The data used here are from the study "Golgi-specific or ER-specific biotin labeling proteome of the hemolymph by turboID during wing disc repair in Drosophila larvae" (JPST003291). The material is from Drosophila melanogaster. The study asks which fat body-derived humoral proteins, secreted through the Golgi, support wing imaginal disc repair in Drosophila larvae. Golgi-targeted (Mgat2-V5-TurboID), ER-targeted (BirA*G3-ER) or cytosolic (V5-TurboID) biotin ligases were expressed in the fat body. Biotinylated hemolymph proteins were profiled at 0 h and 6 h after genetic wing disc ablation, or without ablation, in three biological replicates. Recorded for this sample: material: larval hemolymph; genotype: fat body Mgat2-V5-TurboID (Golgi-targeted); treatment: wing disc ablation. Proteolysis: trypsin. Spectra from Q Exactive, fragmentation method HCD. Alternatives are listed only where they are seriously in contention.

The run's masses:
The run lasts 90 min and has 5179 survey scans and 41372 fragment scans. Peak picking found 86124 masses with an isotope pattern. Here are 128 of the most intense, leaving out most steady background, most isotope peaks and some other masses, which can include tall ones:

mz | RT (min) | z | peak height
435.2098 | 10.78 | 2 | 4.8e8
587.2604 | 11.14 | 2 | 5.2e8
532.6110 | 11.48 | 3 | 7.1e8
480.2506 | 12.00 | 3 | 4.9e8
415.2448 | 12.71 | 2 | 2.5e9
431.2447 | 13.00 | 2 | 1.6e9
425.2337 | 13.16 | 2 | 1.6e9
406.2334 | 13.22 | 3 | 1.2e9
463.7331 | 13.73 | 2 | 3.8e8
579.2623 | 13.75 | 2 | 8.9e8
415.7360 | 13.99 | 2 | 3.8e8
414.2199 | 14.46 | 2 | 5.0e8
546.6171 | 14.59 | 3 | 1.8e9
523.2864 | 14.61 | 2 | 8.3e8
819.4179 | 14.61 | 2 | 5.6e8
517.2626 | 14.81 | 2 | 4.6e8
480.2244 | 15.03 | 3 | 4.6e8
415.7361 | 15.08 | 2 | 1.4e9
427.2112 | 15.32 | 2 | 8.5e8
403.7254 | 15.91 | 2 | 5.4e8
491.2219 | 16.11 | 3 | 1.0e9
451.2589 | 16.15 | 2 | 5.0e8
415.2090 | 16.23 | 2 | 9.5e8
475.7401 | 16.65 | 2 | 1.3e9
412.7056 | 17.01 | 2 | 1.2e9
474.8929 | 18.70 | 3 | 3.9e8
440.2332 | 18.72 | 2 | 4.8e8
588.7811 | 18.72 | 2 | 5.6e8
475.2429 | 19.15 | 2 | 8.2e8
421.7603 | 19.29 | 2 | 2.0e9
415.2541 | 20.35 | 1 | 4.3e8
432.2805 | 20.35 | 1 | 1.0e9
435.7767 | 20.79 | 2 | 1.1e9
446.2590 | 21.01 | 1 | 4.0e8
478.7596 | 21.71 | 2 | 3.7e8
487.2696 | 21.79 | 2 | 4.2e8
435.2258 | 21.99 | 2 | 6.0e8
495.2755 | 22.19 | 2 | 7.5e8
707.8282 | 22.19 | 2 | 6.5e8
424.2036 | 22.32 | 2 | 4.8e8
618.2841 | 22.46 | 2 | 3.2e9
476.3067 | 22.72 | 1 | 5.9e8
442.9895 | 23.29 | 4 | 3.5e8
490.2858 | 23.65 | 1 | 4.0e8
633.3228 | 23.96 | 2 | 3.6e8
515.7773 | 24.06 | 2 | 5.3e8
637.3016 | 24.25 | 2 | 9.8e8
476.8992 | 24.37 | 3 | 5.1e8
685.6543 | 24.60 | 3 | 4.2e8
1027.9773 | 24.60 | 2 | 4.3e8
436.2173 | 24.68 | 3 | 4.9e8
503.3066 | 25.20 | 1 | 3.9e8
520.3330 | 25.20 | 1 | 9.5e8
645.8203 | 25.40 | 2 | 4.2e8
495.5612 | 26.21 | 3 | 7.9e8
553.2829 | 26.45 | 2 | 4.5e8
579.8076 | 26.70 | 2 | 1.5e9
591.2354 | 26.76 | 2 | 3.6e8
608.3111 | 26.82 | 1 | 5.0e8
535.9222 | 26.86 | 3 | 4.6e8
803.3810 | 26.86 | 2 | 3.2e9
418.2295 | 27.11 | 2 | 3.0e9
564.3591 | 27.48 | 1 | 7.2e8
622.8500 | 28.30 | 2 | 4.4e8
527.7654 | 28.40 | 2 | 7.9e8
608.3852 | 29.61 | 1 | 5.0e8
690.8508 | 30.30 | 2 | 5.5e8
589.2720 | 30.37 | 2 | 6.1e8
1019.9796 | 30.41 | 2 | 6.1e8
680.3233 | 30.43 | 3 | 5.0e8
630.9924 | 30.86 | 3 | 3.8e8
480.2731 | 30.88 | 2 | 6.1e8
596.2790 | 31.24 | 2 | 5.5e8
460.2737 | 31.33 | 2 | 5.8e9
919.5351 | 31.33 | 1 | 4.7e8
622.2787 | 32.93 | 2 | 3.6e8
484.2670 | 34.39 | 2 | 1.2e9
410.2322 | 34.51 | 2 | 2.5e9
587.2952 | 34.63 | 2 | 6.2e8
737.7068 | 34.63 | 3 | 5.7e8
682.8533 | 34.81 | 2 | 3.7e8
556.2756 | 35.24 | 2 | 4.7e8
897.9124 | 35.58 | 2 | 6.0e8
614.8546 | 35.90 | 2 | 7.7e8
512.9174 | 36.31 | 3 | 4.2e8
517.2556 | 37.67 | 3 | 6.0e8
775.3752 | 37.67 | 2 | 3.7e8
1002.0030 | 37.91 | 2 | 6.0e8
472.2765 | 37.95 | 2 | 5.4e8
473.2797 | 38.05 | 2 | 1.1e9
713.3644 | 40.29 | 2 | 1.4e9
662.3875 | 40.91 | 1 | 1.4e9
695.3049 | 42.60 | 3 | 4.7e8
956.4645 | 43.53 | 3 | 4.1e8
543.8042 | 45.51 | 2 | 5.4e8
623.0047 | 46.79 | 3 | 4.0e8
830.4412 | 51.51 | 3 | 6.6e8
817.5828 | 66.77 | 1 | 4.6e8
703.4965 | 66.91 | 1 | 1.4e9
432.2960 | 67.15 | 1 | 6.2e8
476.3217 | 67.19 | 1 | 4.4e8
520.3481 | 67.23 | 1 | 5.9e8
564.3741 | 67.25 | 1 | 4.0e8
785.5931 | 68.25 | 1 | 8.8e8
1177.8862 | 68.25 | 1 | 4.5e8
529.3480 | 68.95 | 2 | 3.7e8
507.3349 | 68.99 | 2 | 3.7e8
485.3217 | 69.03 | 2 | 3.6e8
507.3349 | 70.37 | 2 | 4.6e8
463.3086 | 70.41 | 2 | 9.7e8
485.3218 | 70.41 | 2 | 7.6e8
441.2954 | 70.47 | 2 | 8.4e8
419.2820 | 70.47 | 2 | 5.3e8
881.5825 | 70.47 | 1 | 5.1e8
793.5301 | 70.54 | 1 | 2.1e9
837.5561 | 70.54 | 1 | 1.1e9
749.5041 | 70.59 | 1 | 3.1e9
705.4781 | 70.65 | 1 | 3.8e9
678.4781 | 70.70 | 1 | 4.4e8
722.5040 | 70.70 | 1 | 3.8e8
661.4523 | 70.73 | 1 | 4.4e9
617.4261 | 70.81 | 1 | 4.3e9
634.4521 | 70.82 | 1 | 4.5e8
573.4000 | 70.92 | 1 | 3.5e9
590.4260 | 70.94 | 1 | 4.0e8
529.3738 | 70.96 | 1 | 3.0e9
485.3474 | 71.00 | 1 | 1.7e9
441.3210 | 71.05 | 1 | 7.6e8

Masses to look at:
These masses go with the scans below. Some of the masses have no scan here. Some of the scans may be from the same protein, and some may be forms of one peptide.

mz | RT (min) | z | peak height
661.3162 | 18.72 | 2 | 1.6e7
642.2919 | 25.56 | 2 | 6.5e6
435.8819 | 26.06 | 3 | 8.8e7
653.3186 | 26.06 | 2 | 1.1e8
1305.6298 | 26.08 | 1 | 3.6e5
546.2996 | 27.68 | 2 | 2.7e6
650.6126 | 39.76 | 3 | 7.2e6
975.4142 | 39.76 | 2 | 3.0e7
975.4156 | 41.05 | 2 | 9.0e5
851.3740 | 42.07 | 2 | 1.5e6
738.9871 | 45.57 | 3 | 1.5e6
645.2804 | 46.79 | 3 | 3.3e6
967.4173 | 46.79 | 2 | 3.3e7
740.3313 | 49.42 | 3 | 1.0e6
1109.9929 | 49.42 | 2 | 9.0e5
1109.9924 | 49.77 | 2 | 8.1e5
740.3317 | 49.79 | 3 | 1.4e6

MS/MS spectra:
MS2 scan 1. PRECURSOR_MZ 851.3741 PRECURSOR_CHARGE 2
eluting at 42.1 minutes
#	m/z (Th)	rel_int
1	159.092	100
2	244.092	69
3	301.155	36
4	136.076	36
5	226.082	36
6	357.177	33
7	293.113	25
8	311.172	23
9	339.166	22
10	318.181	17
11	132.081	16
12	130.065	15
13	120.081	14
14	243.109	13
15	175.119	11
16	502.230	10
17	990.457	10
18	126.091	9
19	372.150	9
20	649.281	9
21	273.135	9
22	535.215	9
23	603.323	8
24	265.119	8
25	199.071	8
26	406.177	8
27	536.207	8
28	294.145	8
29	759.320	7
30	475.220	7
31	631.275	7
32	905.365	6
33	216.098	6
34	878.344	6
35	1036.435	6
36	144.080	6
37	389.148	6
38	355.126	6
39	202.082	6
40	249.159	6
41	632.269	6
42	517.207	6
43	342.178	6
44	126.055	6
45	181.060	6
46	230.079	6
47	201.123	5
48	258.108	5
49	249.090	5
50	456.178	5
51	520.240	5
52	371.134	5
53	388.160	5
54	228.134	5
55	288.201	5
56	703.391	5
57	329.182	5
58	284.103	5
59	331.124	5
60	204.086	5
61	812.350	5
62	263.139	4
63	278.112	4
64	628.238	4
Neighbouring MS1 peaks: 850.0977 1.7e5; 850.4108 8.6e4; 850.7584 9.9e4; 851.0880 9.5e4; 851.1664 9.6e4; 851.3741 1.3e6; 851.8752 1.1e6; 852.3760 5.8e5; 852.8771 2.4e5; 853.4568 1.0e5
Ions assigned: 318.181 -> y2+ | 244.092 -> b2+ | 357.177 -> b3+ | 520.240 -> b4+ | 649.281 -> b5+ | 812.350 -> b6+ | 226.082 -> b2-H2O+ | 339.166 -> b3-H2O+ | 502.230 -> b4-H2O+ | 631.275 -> b5-H2O+ | 1036.435 -> b8-H2O+ | 216.098 -> a2+ | 329.182 -> a3+ | 202.082 -> int SN | 228.134 -> int NI | 243.109 -> int NQ | 258.108 -> int QE | 265.119 -> int YE-CO | 278.112 -> int YN | 293.113 -> int YE | 331.124 -> int ESN | 372.150 -> int NQE | 388.160 -> int SNW | 456.178 -> int YEY | 517.207 -> int ESNW | 535.215 -> int EYNQ | 136.076 -> immonium Y | 159.092 -> immonium W
Possible identities:
1. ENIYEYNQESNWL (firm, 99%)

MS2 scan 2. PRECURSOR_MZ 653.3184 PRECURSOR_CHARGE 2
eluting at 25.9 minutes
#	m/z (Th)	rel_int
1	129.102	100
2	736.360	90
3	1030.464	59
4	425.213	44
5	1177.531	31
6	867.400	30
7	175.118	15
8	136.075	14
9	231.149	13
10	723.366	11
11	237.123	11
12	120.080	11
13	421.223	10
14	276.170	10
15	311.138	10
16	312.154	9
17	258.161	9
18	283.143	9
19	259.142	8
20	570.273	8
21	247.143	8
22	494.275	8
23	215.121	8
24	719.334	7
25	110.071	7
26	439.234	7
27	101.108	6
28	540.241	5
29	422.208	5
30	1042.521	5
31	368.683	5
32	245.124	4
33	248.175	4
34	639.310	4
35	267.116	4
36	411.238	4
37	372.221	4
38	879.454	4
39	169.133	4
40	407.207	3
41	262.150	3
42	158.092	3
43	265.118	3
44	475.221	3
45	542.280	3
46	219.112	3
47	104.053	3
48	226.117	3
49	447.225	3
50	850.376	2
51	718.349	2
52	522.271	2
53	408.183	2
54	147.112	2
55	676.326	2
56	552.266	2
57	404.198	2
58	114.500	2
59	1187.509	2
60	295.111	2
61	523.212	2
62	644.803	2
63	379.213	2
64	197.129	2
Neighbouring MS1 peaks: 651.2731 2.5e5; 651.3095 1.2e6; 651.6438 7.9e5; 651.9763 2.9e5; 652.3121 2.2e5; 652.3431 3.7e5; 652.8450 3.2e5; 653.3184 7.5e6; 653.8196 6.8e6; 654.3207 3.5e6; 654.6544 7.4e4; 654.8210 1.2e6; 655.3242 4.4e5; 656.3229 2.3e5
Ions assigned: 175.118 -> y1+ | 262.150 -> y2+ | 425.213 -> y3+ | 540.241 -> y4+ | 639.310 -> y5+ | 736.360 -> y6+ | 368.683 -> y6++ | 867.400 -> y7+ | 1030.464 -> y8+ | 1177.531 -> y9+ | 276.170 -> b2+ | 439.234 -> b3+ | 570.273 -> b4+ | 158.092 -> y1-NH3+ | 245.124 -> y2-NH3+ | 407.207 -> y3-H2O+ | 408.183 -> y3-NH3+ | 523.212 -> y4-NH3+ | 718.349 -> y6-H2O+ | 719.334 -> y6-NH3+ | 850.376 -> y7-NH3+ | 258.161 -> b2-H2O+ | 259.142 -> b2-NH3+ | 421.223 -> b3-H2O+ | 422.208 -> b3-NH3+ | 552.266 -> b4-H2O+ | 101.108 -> a1+ | 248.175 -> a2+ | 411.238 -> a3+ | 542.280 -> a4+ | 644.803 -> precursor-NH3++ | 169.133 -> int PV-CO | 197.129 -> int PV | 267.116 -> int YM-CO | 283.143 -> int FY-CO | 295.111 -> int YM | 311.138 -> int FY | 312.154 -> int PVD | 475.221 -> int PVDY | 104.053 -> immonium M | 120.080 -> immonium F | 136.075 -> immonium Y
Possible identities:
1. KFYMPVDYSR (firm, 99%)

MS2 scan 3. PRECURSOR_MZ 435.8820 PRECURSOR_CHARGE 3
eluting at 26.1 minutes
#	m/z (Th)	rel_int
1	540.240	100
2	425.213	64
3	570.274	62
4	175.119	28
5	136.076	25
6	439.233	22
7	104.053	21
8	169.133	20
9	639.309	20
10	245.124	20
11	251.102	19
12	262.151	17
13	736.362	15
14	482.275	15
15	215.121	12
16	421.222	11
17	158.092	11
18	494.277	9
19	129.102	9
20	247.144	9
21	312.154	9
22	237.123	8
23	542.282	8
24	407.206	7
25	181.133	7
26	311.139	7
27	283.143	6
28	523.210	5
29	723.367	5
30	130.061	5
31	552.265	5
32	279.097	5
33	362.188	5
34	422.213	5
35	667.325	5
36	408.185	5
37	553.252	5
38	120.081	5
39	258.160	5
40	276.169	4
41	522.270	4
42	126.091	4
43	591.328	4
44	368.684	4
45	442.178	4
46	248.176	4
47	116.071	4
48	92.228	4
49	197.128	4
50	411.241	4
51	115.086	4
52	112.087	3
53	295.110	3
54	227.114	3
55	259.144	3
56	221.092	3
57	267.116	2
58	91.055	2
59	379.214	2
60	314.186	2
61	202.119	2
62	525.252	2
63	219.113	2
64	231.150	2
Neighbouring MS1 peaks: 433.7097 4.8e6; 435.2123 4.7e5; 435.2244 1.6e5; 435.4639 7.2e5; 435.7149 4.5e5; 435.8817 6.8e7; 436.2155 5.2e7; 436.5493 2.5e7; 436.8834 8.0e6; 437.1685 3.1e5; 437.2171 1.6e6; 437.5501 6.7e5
The same neutral mass as scan 2, in a different charge state and at about the same time. Recurring here: scan 2's b4+, y1+, y2+, y3+, y4+, y5+, y6+ and y6++.
Ions assigned: 175.119 -> y1+ | 262.151 -> y2+ | 425.213 -> y3+ | 540.240 -> y4+ | 639.309 -> y5+ | 736.362 -> y6+ | 368.684 -> y6++ | 276.169 -> b2+ | 439.233 -> b3+ | 570.274 -> b4+ | 667.325 -> b5+ | 158.092 -> y1-NH3+ | 245.124 -> y2-NH3+ | 407.206 -> y3-H2O+ | 408.185 -> y3-NH3+ | 523.210 -> y4-NH3+ | 258.160 -> b2-H2O+ | 259.144 -> b2-NH3+ | 421.222 -> b3-H2O+ | 552.265 -> b4-H2O+ | 553.252 -> b4-NH3+ | 248.176 -> a2+ | 411.241 -> a3+ | 542.282 -> a4+ | 169.133 -> int PV-CO | 197.128 -> int PV | 251.102 -> int YS | 267.116 -> int YM-CO | 279.097 -> int DY | 283.143 -> int FY-CO | 295.110 -> int YM | 311.139 -> int FY | 312.154 -> int PVD | 442.178 -> int FYM | 104.053 -> immonium M | 112.087 -> immonium R-NH3 | 120.081 -> immonium F | 136.076 -> immonium Y
Possible identities:
1. KFYMPVDYSR (firm, 99%)

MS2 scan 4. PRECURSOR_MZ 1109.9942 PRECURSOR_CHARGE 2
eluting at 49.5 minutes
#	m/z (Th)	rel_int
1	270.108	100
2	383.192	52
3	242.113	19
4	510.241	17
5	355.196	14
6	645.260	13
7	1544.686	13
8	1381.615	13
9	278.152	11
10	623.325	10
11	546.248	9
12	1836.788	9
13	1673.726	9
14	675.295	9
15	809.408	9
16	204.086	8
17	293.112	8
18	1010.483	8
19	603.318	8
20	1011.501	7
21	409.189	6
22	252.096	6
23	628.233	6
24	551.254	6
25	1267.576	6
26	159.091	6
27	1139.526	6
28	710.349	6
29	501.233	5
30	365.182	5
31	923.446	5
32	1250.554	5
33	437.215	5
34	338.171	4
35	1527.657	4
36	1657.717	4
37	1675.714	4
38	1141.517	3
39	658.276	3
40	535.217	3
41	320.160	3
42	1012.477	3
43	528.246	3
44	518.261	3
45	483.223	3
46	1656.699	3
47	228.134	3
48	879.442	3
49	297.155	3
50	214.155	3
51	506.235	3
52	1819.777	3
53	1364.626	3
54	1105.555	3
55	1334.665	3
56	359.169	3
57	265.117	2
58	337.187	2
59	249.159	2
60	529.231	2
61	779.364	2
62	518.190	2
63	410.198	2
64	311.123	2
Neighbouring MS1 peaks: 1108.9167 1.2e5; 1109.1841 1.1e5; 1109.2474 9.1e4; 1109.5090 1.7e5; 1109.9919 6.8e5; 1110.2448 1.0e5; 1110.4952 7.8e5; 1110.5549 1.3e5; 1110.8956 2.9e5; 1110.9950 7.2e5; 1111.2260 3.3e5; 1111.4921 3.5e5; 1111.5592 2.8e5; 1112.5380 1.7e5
Ions assigned: 278.152 -> y2+ | 409.189 -> y3+ | 510.241 -> y4+ | 623.325 -> y5+ | 809.408 -> y6+ | 923.446 -> y7+ | 1010.483 -> y8+ | 1139.526 -> y9+ | 1267.576 -> y10+ | 1381.615 -> y11+ | 1544.686 -> y12+ | 1673.726 -> y13+ | 1836.788 -> y14+ | 270.108 -> b2+ | 383.192 -> b3+ | 546.248 -> b4+ | 675.295 -> b5+ | 1250.554 -> y10-NH3+ | 1527.657 -> y12-NH3+ | 1656.699 -> y13-NH3+ | 1819.777 -> y14-NH3+ | 252.096 -> b2-H2O+ | 365.182 -> b3-H2O+ | 528.246 -> b4-H2O+ | 529.231 -> b4-NH3+ | 658.276 -> b5-NH3+ | 242.113 -> a2+ | 355.196 -> a3+ | 518.261 -> a4+ | 228.134 -> int NI | 265.117 -> int YE-CO | 293.112 -> int YE | 535.217 -> int EYNQ | 159.091 -> immonium W
Possible identities:
1. (+26)-ENIYEYNQESNWLTMMK (good, 85%)

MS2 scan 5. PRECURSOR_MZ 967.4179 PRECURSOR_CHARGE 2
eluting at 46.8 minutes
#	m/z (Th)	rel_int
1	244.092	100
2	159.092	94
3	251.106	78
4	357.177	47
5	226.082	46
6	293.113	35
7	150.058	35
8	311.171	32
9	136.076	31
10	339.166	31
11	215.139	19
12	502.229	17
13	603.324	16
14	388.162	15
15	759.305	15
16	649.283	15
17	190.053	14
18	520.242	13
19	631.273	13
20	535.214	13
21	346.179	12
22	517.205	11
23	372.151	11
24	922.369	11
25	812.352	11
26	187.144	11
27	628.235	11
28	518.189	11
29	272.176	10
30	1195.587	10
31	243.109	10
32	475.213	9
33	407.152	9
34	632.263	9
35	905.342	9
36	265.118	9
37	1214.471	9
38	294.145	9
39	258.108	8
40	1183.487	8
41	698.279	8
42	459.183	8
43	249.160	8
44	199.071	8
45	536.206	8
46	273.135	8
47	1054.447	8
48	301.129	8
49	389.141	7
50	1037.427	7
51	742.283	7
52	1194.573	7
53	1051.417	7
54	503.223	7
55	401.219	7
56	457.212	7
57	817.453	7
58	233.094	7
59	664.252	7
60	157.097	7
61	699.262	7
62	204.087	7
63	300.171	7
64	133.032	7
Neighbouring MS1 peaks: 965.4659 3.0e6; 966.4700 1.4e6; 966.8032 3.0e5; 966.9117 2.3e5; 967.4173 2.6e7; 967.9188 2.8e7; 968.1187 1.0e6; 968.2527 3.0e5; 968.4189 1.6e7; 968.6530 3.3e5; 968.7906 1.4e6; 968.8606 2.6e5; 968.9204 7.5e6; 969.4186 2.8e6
Relative to scan 1, the neutral mass is about 232.09 Da heavier. Recurring here: that scan's b2+, b3+, b4+, b5+ and b6+.
Ions assigned: 150.058 -> y1+ | 251.106 -> y2+ | 244.092 -> b2+ | 357.177 -> b3+ | 520.242 -> b4+ | 649.283 -> b5+ | 812.352 -> b6+ | 1054.447 -> b8+ | 1183.487 -> b9+ | 233.094 -> y2-H2O+ | 346.179 -> y3-H2O+ | 226.082 -> b2-H2O+ | 339.166 -> b3-H2O+ | 502.229 -> b4-H2O+ | 631.273 -> b5-H2O+ | 1037.427 -> b8-NH3+ | 187.144 -> int LT-CO | 215.139 -> int LT | 243.109 -> int NQ | 258.108 -> int QE | 265.118 -> int YE-CO | 272.176 -> int WL-CO | 273.135 -> int NW-CO | 293.113 -> int YE | 300.171 -> int WL | 301.129 -> int NW | 372.151 -> int NQE | 388.162 -> int SNW | 401.219 -> int WLT | 459.183 -> int NQES | 517.205 -> int ESNW | 535.214 -> int EYNQ | 136.076 -> immonium Y | 159.092 -> immonium W
Possible identities:
1. ENIYEYNQESNWLTM (firm, 99%)

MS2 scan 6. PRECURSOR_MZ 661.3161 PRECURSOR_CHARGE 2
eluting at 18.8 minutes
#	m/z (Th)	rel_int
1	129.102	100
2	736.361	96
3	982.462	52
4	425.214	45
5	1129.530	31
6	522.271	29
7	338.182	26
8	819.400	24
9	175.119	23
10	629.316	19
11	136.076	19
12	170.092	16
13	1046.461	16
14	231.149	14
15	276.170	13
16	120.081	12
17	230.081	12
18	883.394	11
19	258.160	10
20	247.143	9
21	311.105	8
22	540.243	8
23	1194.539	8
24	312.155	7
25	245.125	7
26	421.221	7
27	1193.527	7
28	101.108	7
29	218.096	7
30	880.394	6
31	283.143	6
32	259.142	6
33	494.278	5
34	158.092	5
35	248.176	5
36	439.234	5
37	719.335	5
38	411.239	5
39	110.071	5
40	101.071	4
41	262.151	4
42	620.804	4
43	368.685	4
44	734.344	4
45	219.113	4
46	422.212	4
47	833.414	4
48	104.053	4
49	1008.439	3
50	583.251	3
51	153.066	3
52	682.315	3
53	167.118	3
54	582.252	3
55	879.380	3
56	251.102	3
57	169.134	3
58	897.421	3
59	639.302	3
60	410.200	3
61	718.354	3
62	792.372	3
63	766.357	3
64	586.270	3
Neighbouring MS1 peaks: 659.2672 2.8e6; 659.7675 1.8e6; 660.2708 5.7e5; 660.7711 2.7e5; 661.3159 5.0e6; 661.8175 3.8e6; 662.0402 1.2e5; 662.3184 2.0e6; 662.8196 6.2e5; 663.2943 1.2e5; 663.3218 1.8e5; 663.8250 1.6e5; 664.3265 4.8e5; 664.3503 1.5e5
Against scan 3, the neutral mass is about 15.99 Da heavier. Recurring here: scan 3's b2+, b3+, y1+, y2+, y3+, y4+, y6+ and y6++. Shifted by that mass: that scan's b4+ to 586.270.
Ions assigned: 175.119 -> y1+ | 262.151 -> y2+ | 425.214 -> y3+ | 540.243 -> y4+ | 736.361 -> y6+ | 368.685 -> y6++ | 883.394 -> y7+ | 1046.461 -> y8+ | 1193.527 -> y9+ | 276.170 -> b2+ | 439.234 -> b3+ | 586.270 -> b4+ | 897.421 -> b7+ | 158.092 -> y1-NH3+ | 245.125 -> y2-NH3+ | 718.354 -> y6-H2O+ | 719.335 -> y6-NH3+ | 819.400 -> y7-CH4SO+ | 982.462 -> y8-CH4SO+ | 1129.530 -> y9-CH4SO+ | 258.160 -> b2-H2O+ | 259.142 -> b2-NH3+ | 421.221 -> b3-H2O+ | 422.212 -> b3-NH3+ | 522.271 -> b4-CH4SO+ | 833.414 -> b7-CH4SO+ | 880.394 -> b7-NH3+ | 101.108 -> a1+ | 248.176 -> a2+ | 411.239 -> a3+ | 629.316 -> precursor-CH4SO++ | 251.102 -> int YS | 311.105 -> int YM(ox) | 312.155 -> int PVD | 104.053 -> immonium M | 120.081 -> immonium F | 136.076 -> immonium Y | 1194.539 -> y9+ isotope
Possible identities:
1. KFYM(ox)PVDYSR (firm, 99%)

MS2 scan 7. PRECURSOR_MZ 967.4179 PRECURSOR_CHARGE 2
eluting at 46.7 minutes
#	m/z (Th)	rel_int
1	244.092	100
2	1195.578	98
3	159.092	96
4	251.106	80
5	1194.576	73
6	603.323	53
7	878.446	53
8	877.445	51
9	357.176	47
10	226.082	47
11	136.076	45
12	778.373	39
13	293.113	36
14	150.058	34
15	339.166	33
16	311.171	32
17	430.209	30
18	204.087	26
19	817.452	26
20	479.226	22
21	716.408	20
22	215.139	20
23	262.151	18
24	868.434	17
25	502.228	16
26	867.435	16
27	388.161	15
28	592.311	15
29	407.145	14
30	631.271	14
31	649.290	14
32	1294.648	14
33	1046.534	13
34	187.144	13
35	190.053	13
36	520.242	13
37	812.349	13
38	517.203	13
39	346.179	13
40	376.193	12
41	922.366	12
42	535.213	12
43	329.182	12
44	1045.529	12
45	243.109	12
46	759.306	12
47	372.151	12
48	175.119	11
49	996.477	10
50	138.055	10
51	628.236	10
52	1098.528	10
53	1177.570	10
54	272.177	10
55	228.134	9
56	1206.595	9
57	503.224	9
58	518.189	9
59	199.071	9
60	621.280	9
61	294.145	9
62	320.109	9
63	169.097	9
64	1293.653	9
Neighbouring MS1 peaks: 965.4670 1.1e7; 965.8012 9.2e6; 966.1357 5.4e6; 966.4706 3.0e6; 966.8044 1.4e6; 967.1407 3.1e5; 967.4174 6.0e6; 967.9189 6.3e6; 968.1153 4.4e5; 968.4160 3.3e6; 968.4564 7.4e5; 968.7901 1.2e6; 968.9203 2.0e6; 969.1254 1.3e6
Same precursor as scan 5 and at about the same time. The peaks in common include that scan's b2+, b3+, b4+, b5+, b6+, y1+ and y2+.
Ions assigned: 150.058 -> y1+ | 251.106 -> y2+ | 244.092 -> b2+ | 357.176 -> b3+ | 520.242 -> b4+ | 649.290 -> b5+ | 812.349 -> b6+ | 346.179 -> y3-H2O+ | 226.082 -> b2-H2O+ | 339.166 -> b3-H2O+ | 502.228 -> b4-H2O+ | 631.271 -> b5-H2O+ | 329.182 -> a3+ | 372.151 -> int NQE | 388.161 -> int SNW | 517.203 -> int ESNW | 535.213 -> int EYNQ | 136.076 -> immonium Y | 159.092 -> immonium W
Possible identities:
1. ENIYEYNQESNWLTM (firm, 99%)

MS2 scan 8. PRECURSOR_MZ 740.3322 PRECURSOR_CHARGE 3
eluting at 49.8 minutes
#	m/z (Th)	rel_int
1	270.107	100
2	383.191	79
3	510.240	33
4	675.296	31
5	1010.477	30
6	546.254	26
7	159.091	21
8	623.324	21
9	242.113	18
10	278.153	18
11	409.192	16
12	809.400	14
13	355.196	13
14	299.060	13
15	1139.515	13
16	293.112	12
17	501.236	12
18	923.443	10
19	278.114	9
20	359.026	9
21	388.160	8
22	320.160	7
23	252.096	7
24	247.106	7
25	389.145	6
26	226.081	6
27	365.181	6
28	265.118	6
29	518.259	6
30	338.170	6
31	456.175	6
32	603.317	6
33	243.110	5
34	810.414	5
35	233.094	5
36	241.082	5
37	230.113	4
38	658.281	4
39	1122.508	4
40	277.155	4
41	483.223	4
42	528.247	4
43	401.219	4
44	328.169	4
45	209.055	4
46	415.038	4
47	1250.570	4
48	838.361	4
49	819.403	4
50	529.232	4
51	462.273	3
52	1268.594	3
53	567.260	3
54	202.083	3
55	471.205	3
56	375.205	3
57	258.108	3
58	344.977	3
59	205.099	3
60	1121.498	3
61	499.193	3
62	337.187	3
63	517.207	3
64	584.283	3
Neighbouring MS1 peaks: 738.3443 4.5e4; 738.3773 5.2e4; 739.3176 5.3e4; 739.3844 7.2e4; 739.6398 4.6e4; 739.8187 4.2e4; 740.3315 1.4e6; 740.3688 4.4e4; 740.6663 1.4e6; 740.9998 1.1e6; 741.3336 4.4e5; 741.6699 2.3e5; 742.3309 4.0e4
The same neutral mass as scan 4, in a different charge state and at about the same time. The peaks in common include scan 4's y2+, y3+, y4+, y5+, y6+, y7+, y8+ and y9+.
Ions assigned: 278.153 -> y2+ | 409.192 -> y3+ | 205.099 -> y3++ | 510.240 -> y4+ | 623.324 -> y5+ | 809.400 -> y6+ | 923.443 -> y7+ | 1010.477 -> y8+ | 1139.515 -> y9+ | 270.107 -> b2+ | 383.191 -> b3+ | 546.254 -> b4+ | 675.296 -> b5+ | 838.361 -> b6+ | 1121.498 -> y9-H2O+ | 252.096 -> b2-H2O+ | 365.181 -> b3-H2O+ | 528.247 -> b4-H2O+ | 529.232 -> b4-NH3+ | 242.113 -> a2+ | 355.196 -> a3+ | 518.259 -> a4+ | 202.083 -> int SN | 230.113 -> int QE-CO | 233.094 -> int TM | 243.110 -> int NQ | 258.108 -> int QE | 265.118 -> int YE-CO | 277.155 -> int IY | 278.114 -> int YN | 293.112 -> int YE | 388.160 -> int SNW | 401.219 -> int WLT | 456.175 -> int YEY | 159.091 -> immonium W
Possible identities:
1. (+26)-ENIYEYNQESNWLTMMK (good, 90%)

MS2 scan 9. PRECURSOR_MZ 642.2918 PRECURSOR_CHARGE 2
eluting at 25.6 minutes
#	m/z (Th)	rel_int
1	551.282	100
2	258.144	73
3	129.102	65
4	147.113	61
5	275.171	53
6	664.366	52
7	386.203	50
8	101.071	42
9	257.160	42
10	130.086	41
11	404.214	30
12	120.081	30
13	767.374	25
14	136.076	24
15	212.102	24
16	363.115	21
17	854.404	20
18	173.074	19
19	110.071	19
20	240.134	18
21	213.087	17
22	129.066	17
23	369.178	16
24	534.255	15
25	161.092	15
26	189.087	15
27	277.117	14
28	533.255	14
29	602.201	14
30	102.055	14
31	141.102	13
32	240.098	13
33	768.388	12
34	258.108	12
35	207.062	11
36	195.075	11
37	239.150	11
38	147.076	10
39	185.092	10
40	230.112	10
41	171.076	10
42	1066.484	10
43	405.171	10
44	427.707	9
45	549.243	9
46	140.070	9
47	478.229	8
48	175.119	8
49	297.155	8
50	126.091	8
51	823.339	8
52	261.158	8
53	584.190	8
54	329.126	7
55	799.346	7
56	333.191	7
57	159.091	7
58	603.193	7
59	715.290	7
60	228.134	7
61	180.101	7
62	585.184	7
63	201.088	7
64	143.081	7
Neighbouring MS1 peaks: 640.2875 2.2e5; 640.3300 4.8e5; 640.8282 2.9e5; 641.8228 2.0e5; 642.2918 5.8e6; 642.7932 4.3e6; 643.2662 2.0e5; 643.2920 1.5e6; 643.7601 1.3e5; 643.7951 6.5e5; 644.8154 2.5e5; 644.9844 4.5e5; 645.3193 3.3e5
Ions assigned: no ion series assigned
Possible identities: unknown

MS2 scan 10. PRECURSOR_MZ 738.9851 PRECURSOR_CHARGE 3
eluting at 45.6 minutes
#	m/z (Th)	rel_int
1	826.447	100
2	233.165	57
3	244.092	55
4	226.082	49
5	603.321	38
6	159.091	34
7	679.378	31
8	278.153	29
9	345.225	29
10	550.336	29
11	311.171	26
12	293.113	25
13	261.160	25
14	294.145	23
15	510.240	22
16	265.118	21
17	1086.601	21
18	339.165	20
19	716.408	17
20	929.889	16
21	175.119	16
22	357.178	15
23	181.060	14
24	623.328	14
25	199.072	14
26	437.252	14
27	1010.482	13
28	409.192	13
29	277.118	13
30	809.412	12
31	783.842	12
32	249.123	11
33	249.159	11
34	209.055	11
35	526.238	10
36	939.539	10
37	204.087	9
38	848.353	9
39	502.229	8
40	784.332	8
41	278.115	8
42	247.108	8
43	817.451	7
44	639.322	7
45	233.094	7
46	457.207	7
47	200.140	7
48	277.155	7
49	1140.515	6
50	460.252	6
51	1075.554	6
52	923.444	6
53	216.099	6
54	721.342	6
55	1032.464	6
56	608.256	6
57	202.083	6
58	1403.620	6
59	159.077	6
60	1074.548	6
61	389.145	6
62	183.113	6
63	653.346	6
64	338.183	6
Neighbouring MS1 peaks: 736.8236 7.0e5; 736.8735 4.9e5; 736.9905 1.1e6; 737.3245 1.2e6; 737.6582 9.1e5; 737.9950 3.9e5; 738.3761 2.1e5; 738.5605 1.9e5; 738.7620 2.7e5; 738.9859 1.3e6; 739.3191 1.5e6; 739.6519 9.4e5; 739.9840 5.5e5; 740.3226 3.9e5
Against scan 4, the neutral mass is about 4.04 Da lighter. Shared peaks include scan 4's y2+, y3+, y4+, y5+, y6+, y7+ and y8+.
Ions assigned: 278.153 -> y2+ | 409.192 -> y3+ | 510.240 -> y4+ | 623.328 -> y5+ | 809.412 -> y6+ | 923.444 -> y7+ | 1010.482 -> y8+ | 1403.620 -> y11+ | 783.842 -> y12++ | 848.353 -> y13++ | 929.889 -> y14++ | 244.092 -> b2+ | 357.178 -> b3+ | 247.108 -> y4-NH3++ | 226.082 -> b2-H2O+ | 339.165 -> b3-H2O+ | 502.229 -> b4-H2O+ | 216.099 -> a2+ | 159.091 -> immonium W
Possible identities:
1. ENIYEYNQESNWLTMMK, carrying a sodium ion in place of a proton (+21.982 Da) at an undetermined site (good, 90%)

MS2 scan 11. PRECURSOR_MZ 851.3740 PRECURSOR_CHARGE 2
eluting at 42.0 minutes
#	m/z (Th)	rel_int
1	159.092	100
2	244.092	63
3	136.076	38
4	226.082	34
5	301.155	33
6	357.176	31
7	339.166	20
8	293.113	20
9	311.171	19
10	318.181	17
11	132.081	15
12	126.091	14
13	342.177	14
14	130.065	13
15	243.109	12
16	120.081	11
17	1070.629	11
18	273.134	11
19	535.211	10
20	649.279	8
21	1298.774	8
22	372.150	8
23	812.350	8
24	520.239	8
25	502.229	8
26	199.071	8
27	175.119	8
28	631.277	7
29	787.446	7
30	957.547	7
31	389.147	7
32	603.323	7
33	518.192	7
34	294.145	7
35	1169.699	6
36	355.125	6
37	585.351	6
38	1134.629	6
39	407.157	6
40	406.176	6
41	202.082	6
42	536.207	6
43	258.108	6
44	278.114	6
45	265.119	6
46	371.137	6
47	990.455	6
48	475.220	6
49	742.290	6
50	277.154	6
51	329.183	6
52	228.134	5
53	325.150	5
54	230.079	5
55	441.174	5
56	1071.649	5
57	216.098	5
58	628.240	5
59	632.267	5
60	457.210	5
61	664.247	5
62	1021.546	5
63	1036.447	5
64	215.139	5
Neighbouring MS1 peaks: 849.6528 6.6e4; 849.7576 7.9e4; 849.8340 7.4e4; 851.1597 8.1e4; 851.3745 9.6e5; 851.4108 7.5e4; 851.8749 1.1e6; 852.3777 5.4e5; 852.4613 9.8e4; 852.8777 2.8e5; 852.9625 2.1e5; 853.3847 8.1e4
The same precursor as scan 1 and at about the same time. Shared peaks include scan 1's b2+, b3+, b4+, b5+, b6+ and y2+.
Ions assigned: 318.181 -> y2+ | 244.092 -> b2+ | 357.176 -> b3+ | 520.239 -> b4+ | 649.279 -> b5+ | 812.350 -> b6+ | 226.082 -> b2-H2O+ | 339.166 -> b3-H2O+ | 502.229 -> b4-H2O+ | 631.277 -> b5-H2O+ | 216.098 -> a2+ | 329.183 -> a3+ | 202.082 -> int SN | 228.134 -> int NI | 243.109 -> int NQ | 258.108 -> int QE | 265.119 -> int YE-CO | 277.154 -> int IY | 278.114 -> int YN | 293.113 -> int YE | 372.150 -> int NQE | 389.147 -> int EYN-H2O | 407.157 -> int EYN | 535.211 -> int EYNQ | 136.076 -> immonium Y | 159.092 -> immonium W
Possible identities:
1. ENIYEYNQESNWL (firm, 99%)

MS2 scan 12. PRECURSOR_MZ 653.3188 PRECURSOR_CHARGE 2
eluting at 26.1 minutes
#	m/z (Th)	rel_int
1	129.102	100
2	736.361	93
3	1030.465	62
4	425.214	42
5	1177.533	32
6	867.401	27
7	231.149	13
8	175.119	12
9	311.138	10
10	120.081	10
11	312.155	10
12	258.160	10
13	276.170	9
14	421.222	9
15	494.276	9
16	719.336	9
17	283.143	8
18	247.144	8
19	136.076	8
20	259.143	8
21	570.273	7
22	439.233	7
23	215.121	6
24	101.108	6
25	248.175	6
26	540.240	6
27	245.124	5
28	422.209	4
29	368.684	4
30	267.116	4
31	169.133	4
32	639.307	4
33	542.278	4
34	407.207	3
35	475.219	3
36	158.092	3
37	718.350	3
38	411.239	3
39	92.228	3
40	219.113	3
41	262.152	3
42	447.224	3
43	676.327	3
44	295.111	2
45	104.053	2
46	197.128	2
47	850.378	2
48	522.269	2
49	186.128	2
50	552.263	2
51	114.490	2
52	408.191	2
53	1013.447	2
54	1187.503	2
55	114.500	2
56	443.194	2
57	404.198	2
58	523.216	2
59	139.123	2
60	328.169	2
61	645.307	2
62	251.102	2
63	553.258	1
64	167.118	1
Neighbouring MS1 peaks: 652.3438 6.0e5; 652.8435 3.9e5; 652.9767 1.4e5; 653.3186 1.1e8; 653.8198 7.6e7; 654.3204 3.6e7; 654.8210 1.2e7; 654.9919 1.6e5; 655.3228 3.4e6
Same precursor as scan 2 and at about the same time. Shared peaks include scan 2's y3+, y4+, y5+, y6+, y6++, y7+, y8+ and y9+.
Ions assigned: 175.119 -> y1+ | 262.152 -> y2+ | 425.214 -> y3+ | 540.240 -> y4+ | 639.307 -> y5+ | 736.361 -> y6+ | 368.684 -> y6++ | 867.401 -> y7+ | 1030.465 -> y8+ | 1177.533 -> y9+ | 276.170 -> b2+ | 439.233 -> b3+ | 570.273 -> b4+ | 158.092 -> y1-NH3+ | 245.124 -> y2-NH3+ | 407.207 -> y3-H2O+ | 408.191 -> y3-NH3+ | 523.216 -> y4-NH3+ | 718.350 -> y6-H2O+ | 719.336 -> y6-NH3+ | 850.378 -> y7-NH3+ | 258.160 -> b2-H2O+ | 259.143 -> b2-NH3+ | 421.222 -> b3-H2O+ | 422.209 -> b3-NH3+ | 552.263 -> b4-H2O+ | 101.108 -> a1+ | 248.175 -> a2+ | 411.239 -> a3+ | 542.278 -> a4+ | 169.133 -> int PV-CO | 197.128 -> int PV | 251.102 -> int YS | 267.116 -> int YM-CO | 283.143 -> int FY-CO | 295.111 -> int YM | 311.138 -> int FY | 312.155 -> int PVD | 328.169 -> int MPV | 443.194 -> int MPVD | 475.219 -> int PVDY | 104.053 -> immonium M | 120.081 -> immonium F | 136.076 -> immonium Y
Possible identities:
1. KFYMPVDYSR (firm, 99%)

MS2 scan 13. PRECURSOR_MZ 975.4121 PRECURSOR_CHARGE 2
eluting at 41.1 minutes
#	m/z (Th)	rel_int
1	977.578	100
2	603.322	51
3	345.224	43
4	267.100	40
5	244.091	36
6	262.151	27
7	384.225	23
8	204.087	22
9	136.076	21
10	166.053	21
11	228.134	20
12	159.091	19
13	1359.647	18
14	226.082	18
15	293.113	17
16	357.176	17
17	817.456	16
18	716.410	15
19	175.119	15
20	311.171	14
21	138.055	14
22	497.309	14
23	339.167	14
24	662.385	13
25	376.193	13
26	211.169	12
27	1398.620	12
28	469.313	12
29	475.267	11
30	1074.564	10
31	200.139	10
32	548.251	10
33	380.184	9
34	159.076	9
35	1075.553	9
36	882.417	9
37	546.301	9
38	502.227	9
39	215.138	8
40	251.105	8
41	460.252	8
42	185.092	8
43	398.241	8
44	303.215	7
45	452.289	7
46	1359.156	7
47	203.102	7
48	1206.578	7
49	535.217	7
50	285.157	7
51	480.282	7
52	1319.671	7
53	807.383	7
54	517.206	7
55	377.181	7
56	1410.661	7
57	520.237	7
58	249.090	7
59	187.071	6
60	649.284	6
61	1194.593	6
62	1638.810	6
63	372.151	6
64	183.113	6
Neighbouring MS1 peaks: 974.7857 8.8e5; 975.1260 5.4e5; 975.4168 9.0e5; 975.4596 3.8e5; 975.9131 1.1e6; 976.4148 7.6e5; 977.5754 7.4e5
Against scan 5, this peptide measures about 15.99 Da heavier. Shared peaks include that scan's b2+, b3+, b4+ and b5+. Shifted by that mass: scan 5's y1+ to 166.053, y2+ to 267.100.
Ions assigned: 166.053 -> y1+ | 267.100 -> y2+ | 380.184 -> y3+ | 244.091 -> b2+ | 357.176 -> b3+ | 520.237 -> b4+ | 649.284 -> b5+ | 203.102 -> y2-CH4SO+ | 249.090 -> y2-H2O+ | 548.251 -> y4-H2O+ | 226.082 -> b2-H2O+ | 339.167 -> b3-H2O+ | 502.227 -> b4-H2O+ | 372.151 -> int NQE | 517.206 -> int ESNW | 535.217 -> int EYNQ | 136.076 -> immonium Y | 159.091 -> immonium W
Possible identities:
1. ENIYEYNQESNWLTM(ox) (firm, 99%)

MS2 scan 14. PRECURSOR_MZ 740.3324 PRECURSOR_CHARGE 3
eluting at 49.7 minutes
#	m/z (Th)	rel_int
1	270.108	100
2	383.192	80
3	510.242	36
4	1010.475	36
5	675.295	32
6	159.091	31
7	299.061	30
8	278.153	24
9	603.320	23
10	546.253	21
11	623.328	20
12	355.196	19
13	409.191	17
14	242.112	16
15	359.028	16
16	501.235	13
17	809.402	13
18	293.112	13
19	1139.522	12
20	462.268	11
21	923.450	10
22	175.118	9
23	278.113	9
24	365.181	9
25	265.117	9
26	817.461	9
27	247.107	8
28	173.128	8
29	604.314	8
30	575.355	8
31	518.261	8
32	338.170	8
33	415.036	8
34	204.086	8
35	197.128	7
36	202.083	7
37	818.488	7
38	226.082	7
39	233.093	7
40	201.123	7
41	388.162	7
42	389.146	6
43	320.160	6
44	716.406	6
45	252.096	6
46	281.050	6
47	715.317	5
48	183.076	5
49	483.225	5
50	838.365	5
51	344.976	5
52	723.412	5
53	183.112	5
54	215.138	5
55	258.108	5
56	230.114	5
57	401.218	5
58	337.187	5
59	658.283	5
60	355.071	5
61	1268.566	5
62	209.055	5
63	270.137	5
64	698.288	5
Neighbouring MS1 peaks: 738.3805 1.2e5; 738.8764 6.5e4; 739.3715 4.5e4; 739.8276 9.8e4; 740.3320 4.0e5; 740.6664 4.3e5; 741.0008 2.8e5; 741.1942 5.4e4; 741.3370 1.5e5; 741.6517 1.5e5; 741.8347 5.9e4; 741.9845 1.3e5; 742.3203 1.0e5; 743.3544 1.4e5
Same precursor as scan 8 and at about the same time. The peaks in common include scan 8's y2+, y3+, y4+, y5+, y6+, y7+, y8+ and y9+.
Ions assigned: 278.153 -> y2+ | 409.191 -> y3+ | 510.242 -> y4+ | 623.328 -> y5+ | 809.402 -> y6+ | 923.450 -> y7+ | 1010.475 -> y8+ | 1139.522 -> y9+ | 270.108 -> b2+ | 383.192 -> b3+ | 546.253 -> b4+ | 675.295 -> b5+ | 838.365 -> b6+ | 247.107 -> y4-NH3++ | 252.096 -> b2-H2O+ | 365.181 -> b3-H2O+ | 242.112 -> a2+ | 355.196 -> a3+ | 518.261 -> a4+ | 197.128 -> int LT-H2O | 202.083 -> int SN | 215.138 -> int LT | 230.114 -> int QE-CO | 233.093 -> int TM | 258.108 -> int QE | 265.117 -> int YE-CO | 278.113 -> int YN | 293.112 -> int YE | 388.162 -> int SNW | 401.218 -> int WLT | 159.091 -> immonium W
Possible identities:
1. (+26)-ENIYEYNQESNWLTMMK (good, 90%)

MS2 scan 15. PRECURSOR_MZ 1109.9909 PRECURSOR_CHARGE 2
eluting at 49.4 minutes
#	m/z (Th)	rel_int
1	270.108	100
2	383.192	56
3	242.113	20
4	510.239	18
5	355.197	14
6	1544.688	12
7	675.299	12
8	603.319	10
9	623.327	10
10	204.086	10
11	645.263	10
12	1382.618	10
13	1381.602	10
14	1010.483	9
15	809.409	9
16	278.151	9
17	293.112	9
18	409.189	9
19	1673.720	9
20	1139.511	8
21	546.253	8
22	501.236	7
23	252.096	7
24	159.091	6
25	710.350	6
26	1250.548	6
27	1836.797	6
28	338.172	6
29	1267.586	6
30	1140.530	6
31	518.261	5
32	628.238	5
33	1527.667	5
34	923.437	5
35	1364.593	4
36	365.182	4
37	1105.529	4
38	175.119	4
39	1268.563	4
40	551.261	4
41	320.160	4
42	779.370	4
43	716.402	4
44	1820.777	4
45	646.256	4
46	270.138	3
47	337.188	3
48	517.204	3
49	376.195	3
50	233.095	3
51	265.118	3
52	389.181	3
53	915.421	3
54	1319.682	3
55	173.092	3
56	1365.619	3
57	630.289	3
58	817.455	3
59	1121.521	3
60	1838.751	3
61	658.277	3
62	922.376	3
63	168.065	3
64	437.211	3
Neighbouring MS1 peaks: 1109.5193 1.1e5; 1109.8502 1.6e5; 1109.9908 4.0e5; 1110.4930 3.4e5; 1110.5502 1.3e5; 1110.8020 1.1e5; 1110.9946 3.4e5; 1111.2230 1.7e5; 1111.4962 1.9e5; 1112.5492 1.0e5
The same precursor as scan 4 and at about the same time. Recurring here: scan 4's y7+, y8+, y9+, y10+, y11+, y12+, y13+ and y14+.
Ions assigned: 278.151 -> y2+ | 409.189 -> y3+ | 510.239 -> y4+ | 623.327 -> y5+ | 809.409 -> y6+ | 923.437 -> y7+ | 1010.483 -> y8+ | 1139.511 -> y9+ | 1267.586 -> y10+ | 1381.602 -> y11+ | 1544.688 -> y12+ | 1673.720 -> y13+ | 1836.797 -> y14+ | 270.108 -> b2+ | 383.192 -> b3+ | 546.253 -> b4+ | 675.299 -> b5+ | 1121.521 -> y9-H2O+ | 1250.548 -> y10-NH3+ | 1364.593 -> y11-NH3+ | 1527.667 -> y12-NH3+ | 252.096 -> b2-H2O+ | 365.182 -> b3-H2O+ | 658.277 -> b5-NH3+ | 242.113 -> a2+ | 355.197 -> a3+ | 518.261 -> a4+ | 233.095 -> int TM | 265.118 -> int YE-CO | 293.112 -> int YE | 517.204 -> int ESNW | 159.091 -> immonium W
Possible identities:
1. (+26)-ENIYEYNQESNWLTMMK (good, 90%)

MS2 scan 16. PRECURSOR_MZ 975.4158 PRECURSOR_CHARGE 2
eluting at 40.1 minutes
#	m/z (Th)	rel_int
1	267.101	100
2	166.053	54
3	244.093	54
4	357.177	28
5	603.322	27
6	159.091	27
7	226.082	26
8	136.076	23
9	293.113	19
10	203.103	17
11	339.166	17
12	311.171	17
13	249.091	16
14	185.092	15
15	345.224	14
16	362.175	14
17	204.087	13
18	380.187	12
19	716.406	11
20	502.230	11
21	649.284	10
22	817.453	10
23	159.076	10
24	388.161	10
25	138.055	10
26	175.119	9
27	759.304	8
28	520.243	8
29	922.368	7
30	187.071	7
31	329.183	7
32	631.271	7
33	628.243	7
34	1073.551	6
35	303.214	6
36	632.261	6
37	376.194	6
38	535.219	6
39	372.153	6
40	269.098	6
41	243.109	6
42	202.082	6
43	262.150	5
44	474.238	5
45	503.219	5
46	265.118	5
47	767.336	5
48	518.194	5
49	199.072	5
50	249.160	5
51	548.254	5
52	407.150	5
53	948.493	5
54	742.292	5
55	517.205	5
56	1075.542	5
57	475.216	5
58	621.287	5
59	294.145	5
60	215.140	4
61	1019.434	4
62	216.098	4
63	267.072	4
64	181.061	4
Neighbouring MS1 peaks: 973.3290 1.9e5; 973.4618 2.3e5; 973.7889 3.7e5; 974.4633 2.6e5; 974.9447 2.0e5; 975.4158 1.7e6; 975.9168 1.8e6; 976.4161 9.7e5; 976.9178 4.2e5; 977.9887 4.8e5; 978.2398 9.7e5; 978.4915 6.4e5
Same precursor as scan 13. Recurring here: that scan's b2+, b3+, b4+, b5+, y1+, y2+ and y3+.
Ions assigned: 166.053 -> y1+ | 267.101 -> y2+ | 380.187 -> y3+ | 767.336 -> y6+ | 244.093 -> b2+ | 357.177 -> b3+ | 520.243 -> b4+ | 649.284 -> b5+ | 203.103 -> y2-CH4SO+ | 249.091 -> y2-H2O+ | 362.175 -> y3-H2O+ | 548.254 -> y4-H2O+ | 226.082 -> b2-H2O+ | 339.166 -> b3-H2O+ | 502.230 -> b4-H2O+ | 503.219 -> b4-NH3+ | 631.271 -> b5-H2O+ | 632.261 -> b5-NH3+ | 216.098 -> a2+ | 329.183 -> a3+ | 621.287 -> a5+ | 202.082 -> int SN | 215.140 -> int LT | 243.109 -> int NQ | 265.118 -> int YE-CO | 293.113 -> int YE | 372.153 -> int NQE | 388.161 -> int SNW | 517.205 -> int ESNW | 535.219 -> int EYNQ | 136.076 -> immonium Y | 159.091 -> immonium W
Possible identities:
1. ENIYEYNQESNWLTM(ox) (firm, 99%)

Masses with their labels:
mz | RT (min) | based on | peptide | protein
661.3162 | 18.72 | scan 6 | KFYM(ox)PVDYSR | Lsp1alpha
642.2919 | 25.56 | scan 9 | no label | -
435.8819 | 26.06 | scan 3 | KFYMPVDYSR | Lsp1alpha
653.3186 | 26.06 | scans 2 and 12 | KFYMPVDYSR | Lsp1alpha
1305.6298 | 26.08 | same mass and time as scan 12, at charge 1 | KFYMPVDYSR | Lsp1alpha
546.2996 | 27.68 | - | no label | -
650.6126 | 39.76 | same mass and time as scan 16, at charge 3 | ENIYEYNQESNWLTM(ox) | Lsp1alpha
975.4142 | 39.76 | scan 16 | ENIYEYNQESNWLTM(ox) | Lsp1alpha
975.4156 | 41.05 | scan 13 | ENIYEYNQESNWLTM(ox) | Lsp1alpha
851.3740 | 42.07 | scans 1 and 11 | ENIYEYNQESNWL | Lsp1alpha
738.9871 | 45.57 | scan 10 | ENIYEYNQESNWLTMMK with a sodium ion in place of a proton (+21.982 Da) (unlocalised) | Lsp1alpha
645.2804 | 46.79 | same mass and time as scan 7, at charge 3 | ENIYEYNQESNWLTM | Lsp1alpha
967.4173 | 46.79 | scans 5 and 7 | ENIYEYNQESNWLTM | Lsp1alpha
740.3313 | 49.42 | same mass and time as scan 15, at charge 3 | (+26)-ENIYEYNQESNWLTMMK | Lsp1alpha
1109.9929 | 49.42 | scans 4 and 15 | (+26)-ENIYEYNQESNWLTMMK | Lsp1alpha
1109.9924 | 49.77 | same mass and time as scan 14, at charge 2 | (+26)-ENIYEYNQESNWLTMMK | Lsp1alpha
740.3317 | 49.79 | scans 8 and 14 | (+26)-ENIYEYNQESNWLTMMK | Lsp1alpha

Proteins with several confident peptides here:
- Scans 1, 2, 3, 4, 5, 6, 7, 8, 10, 11, 12, 13, 14, 15 and 16: 4 peptides of Larval serum protein 1 alpha chain (Lsp1alpha, P11995). These scans cover residues 274-290 and 294-303 of its 816 residues.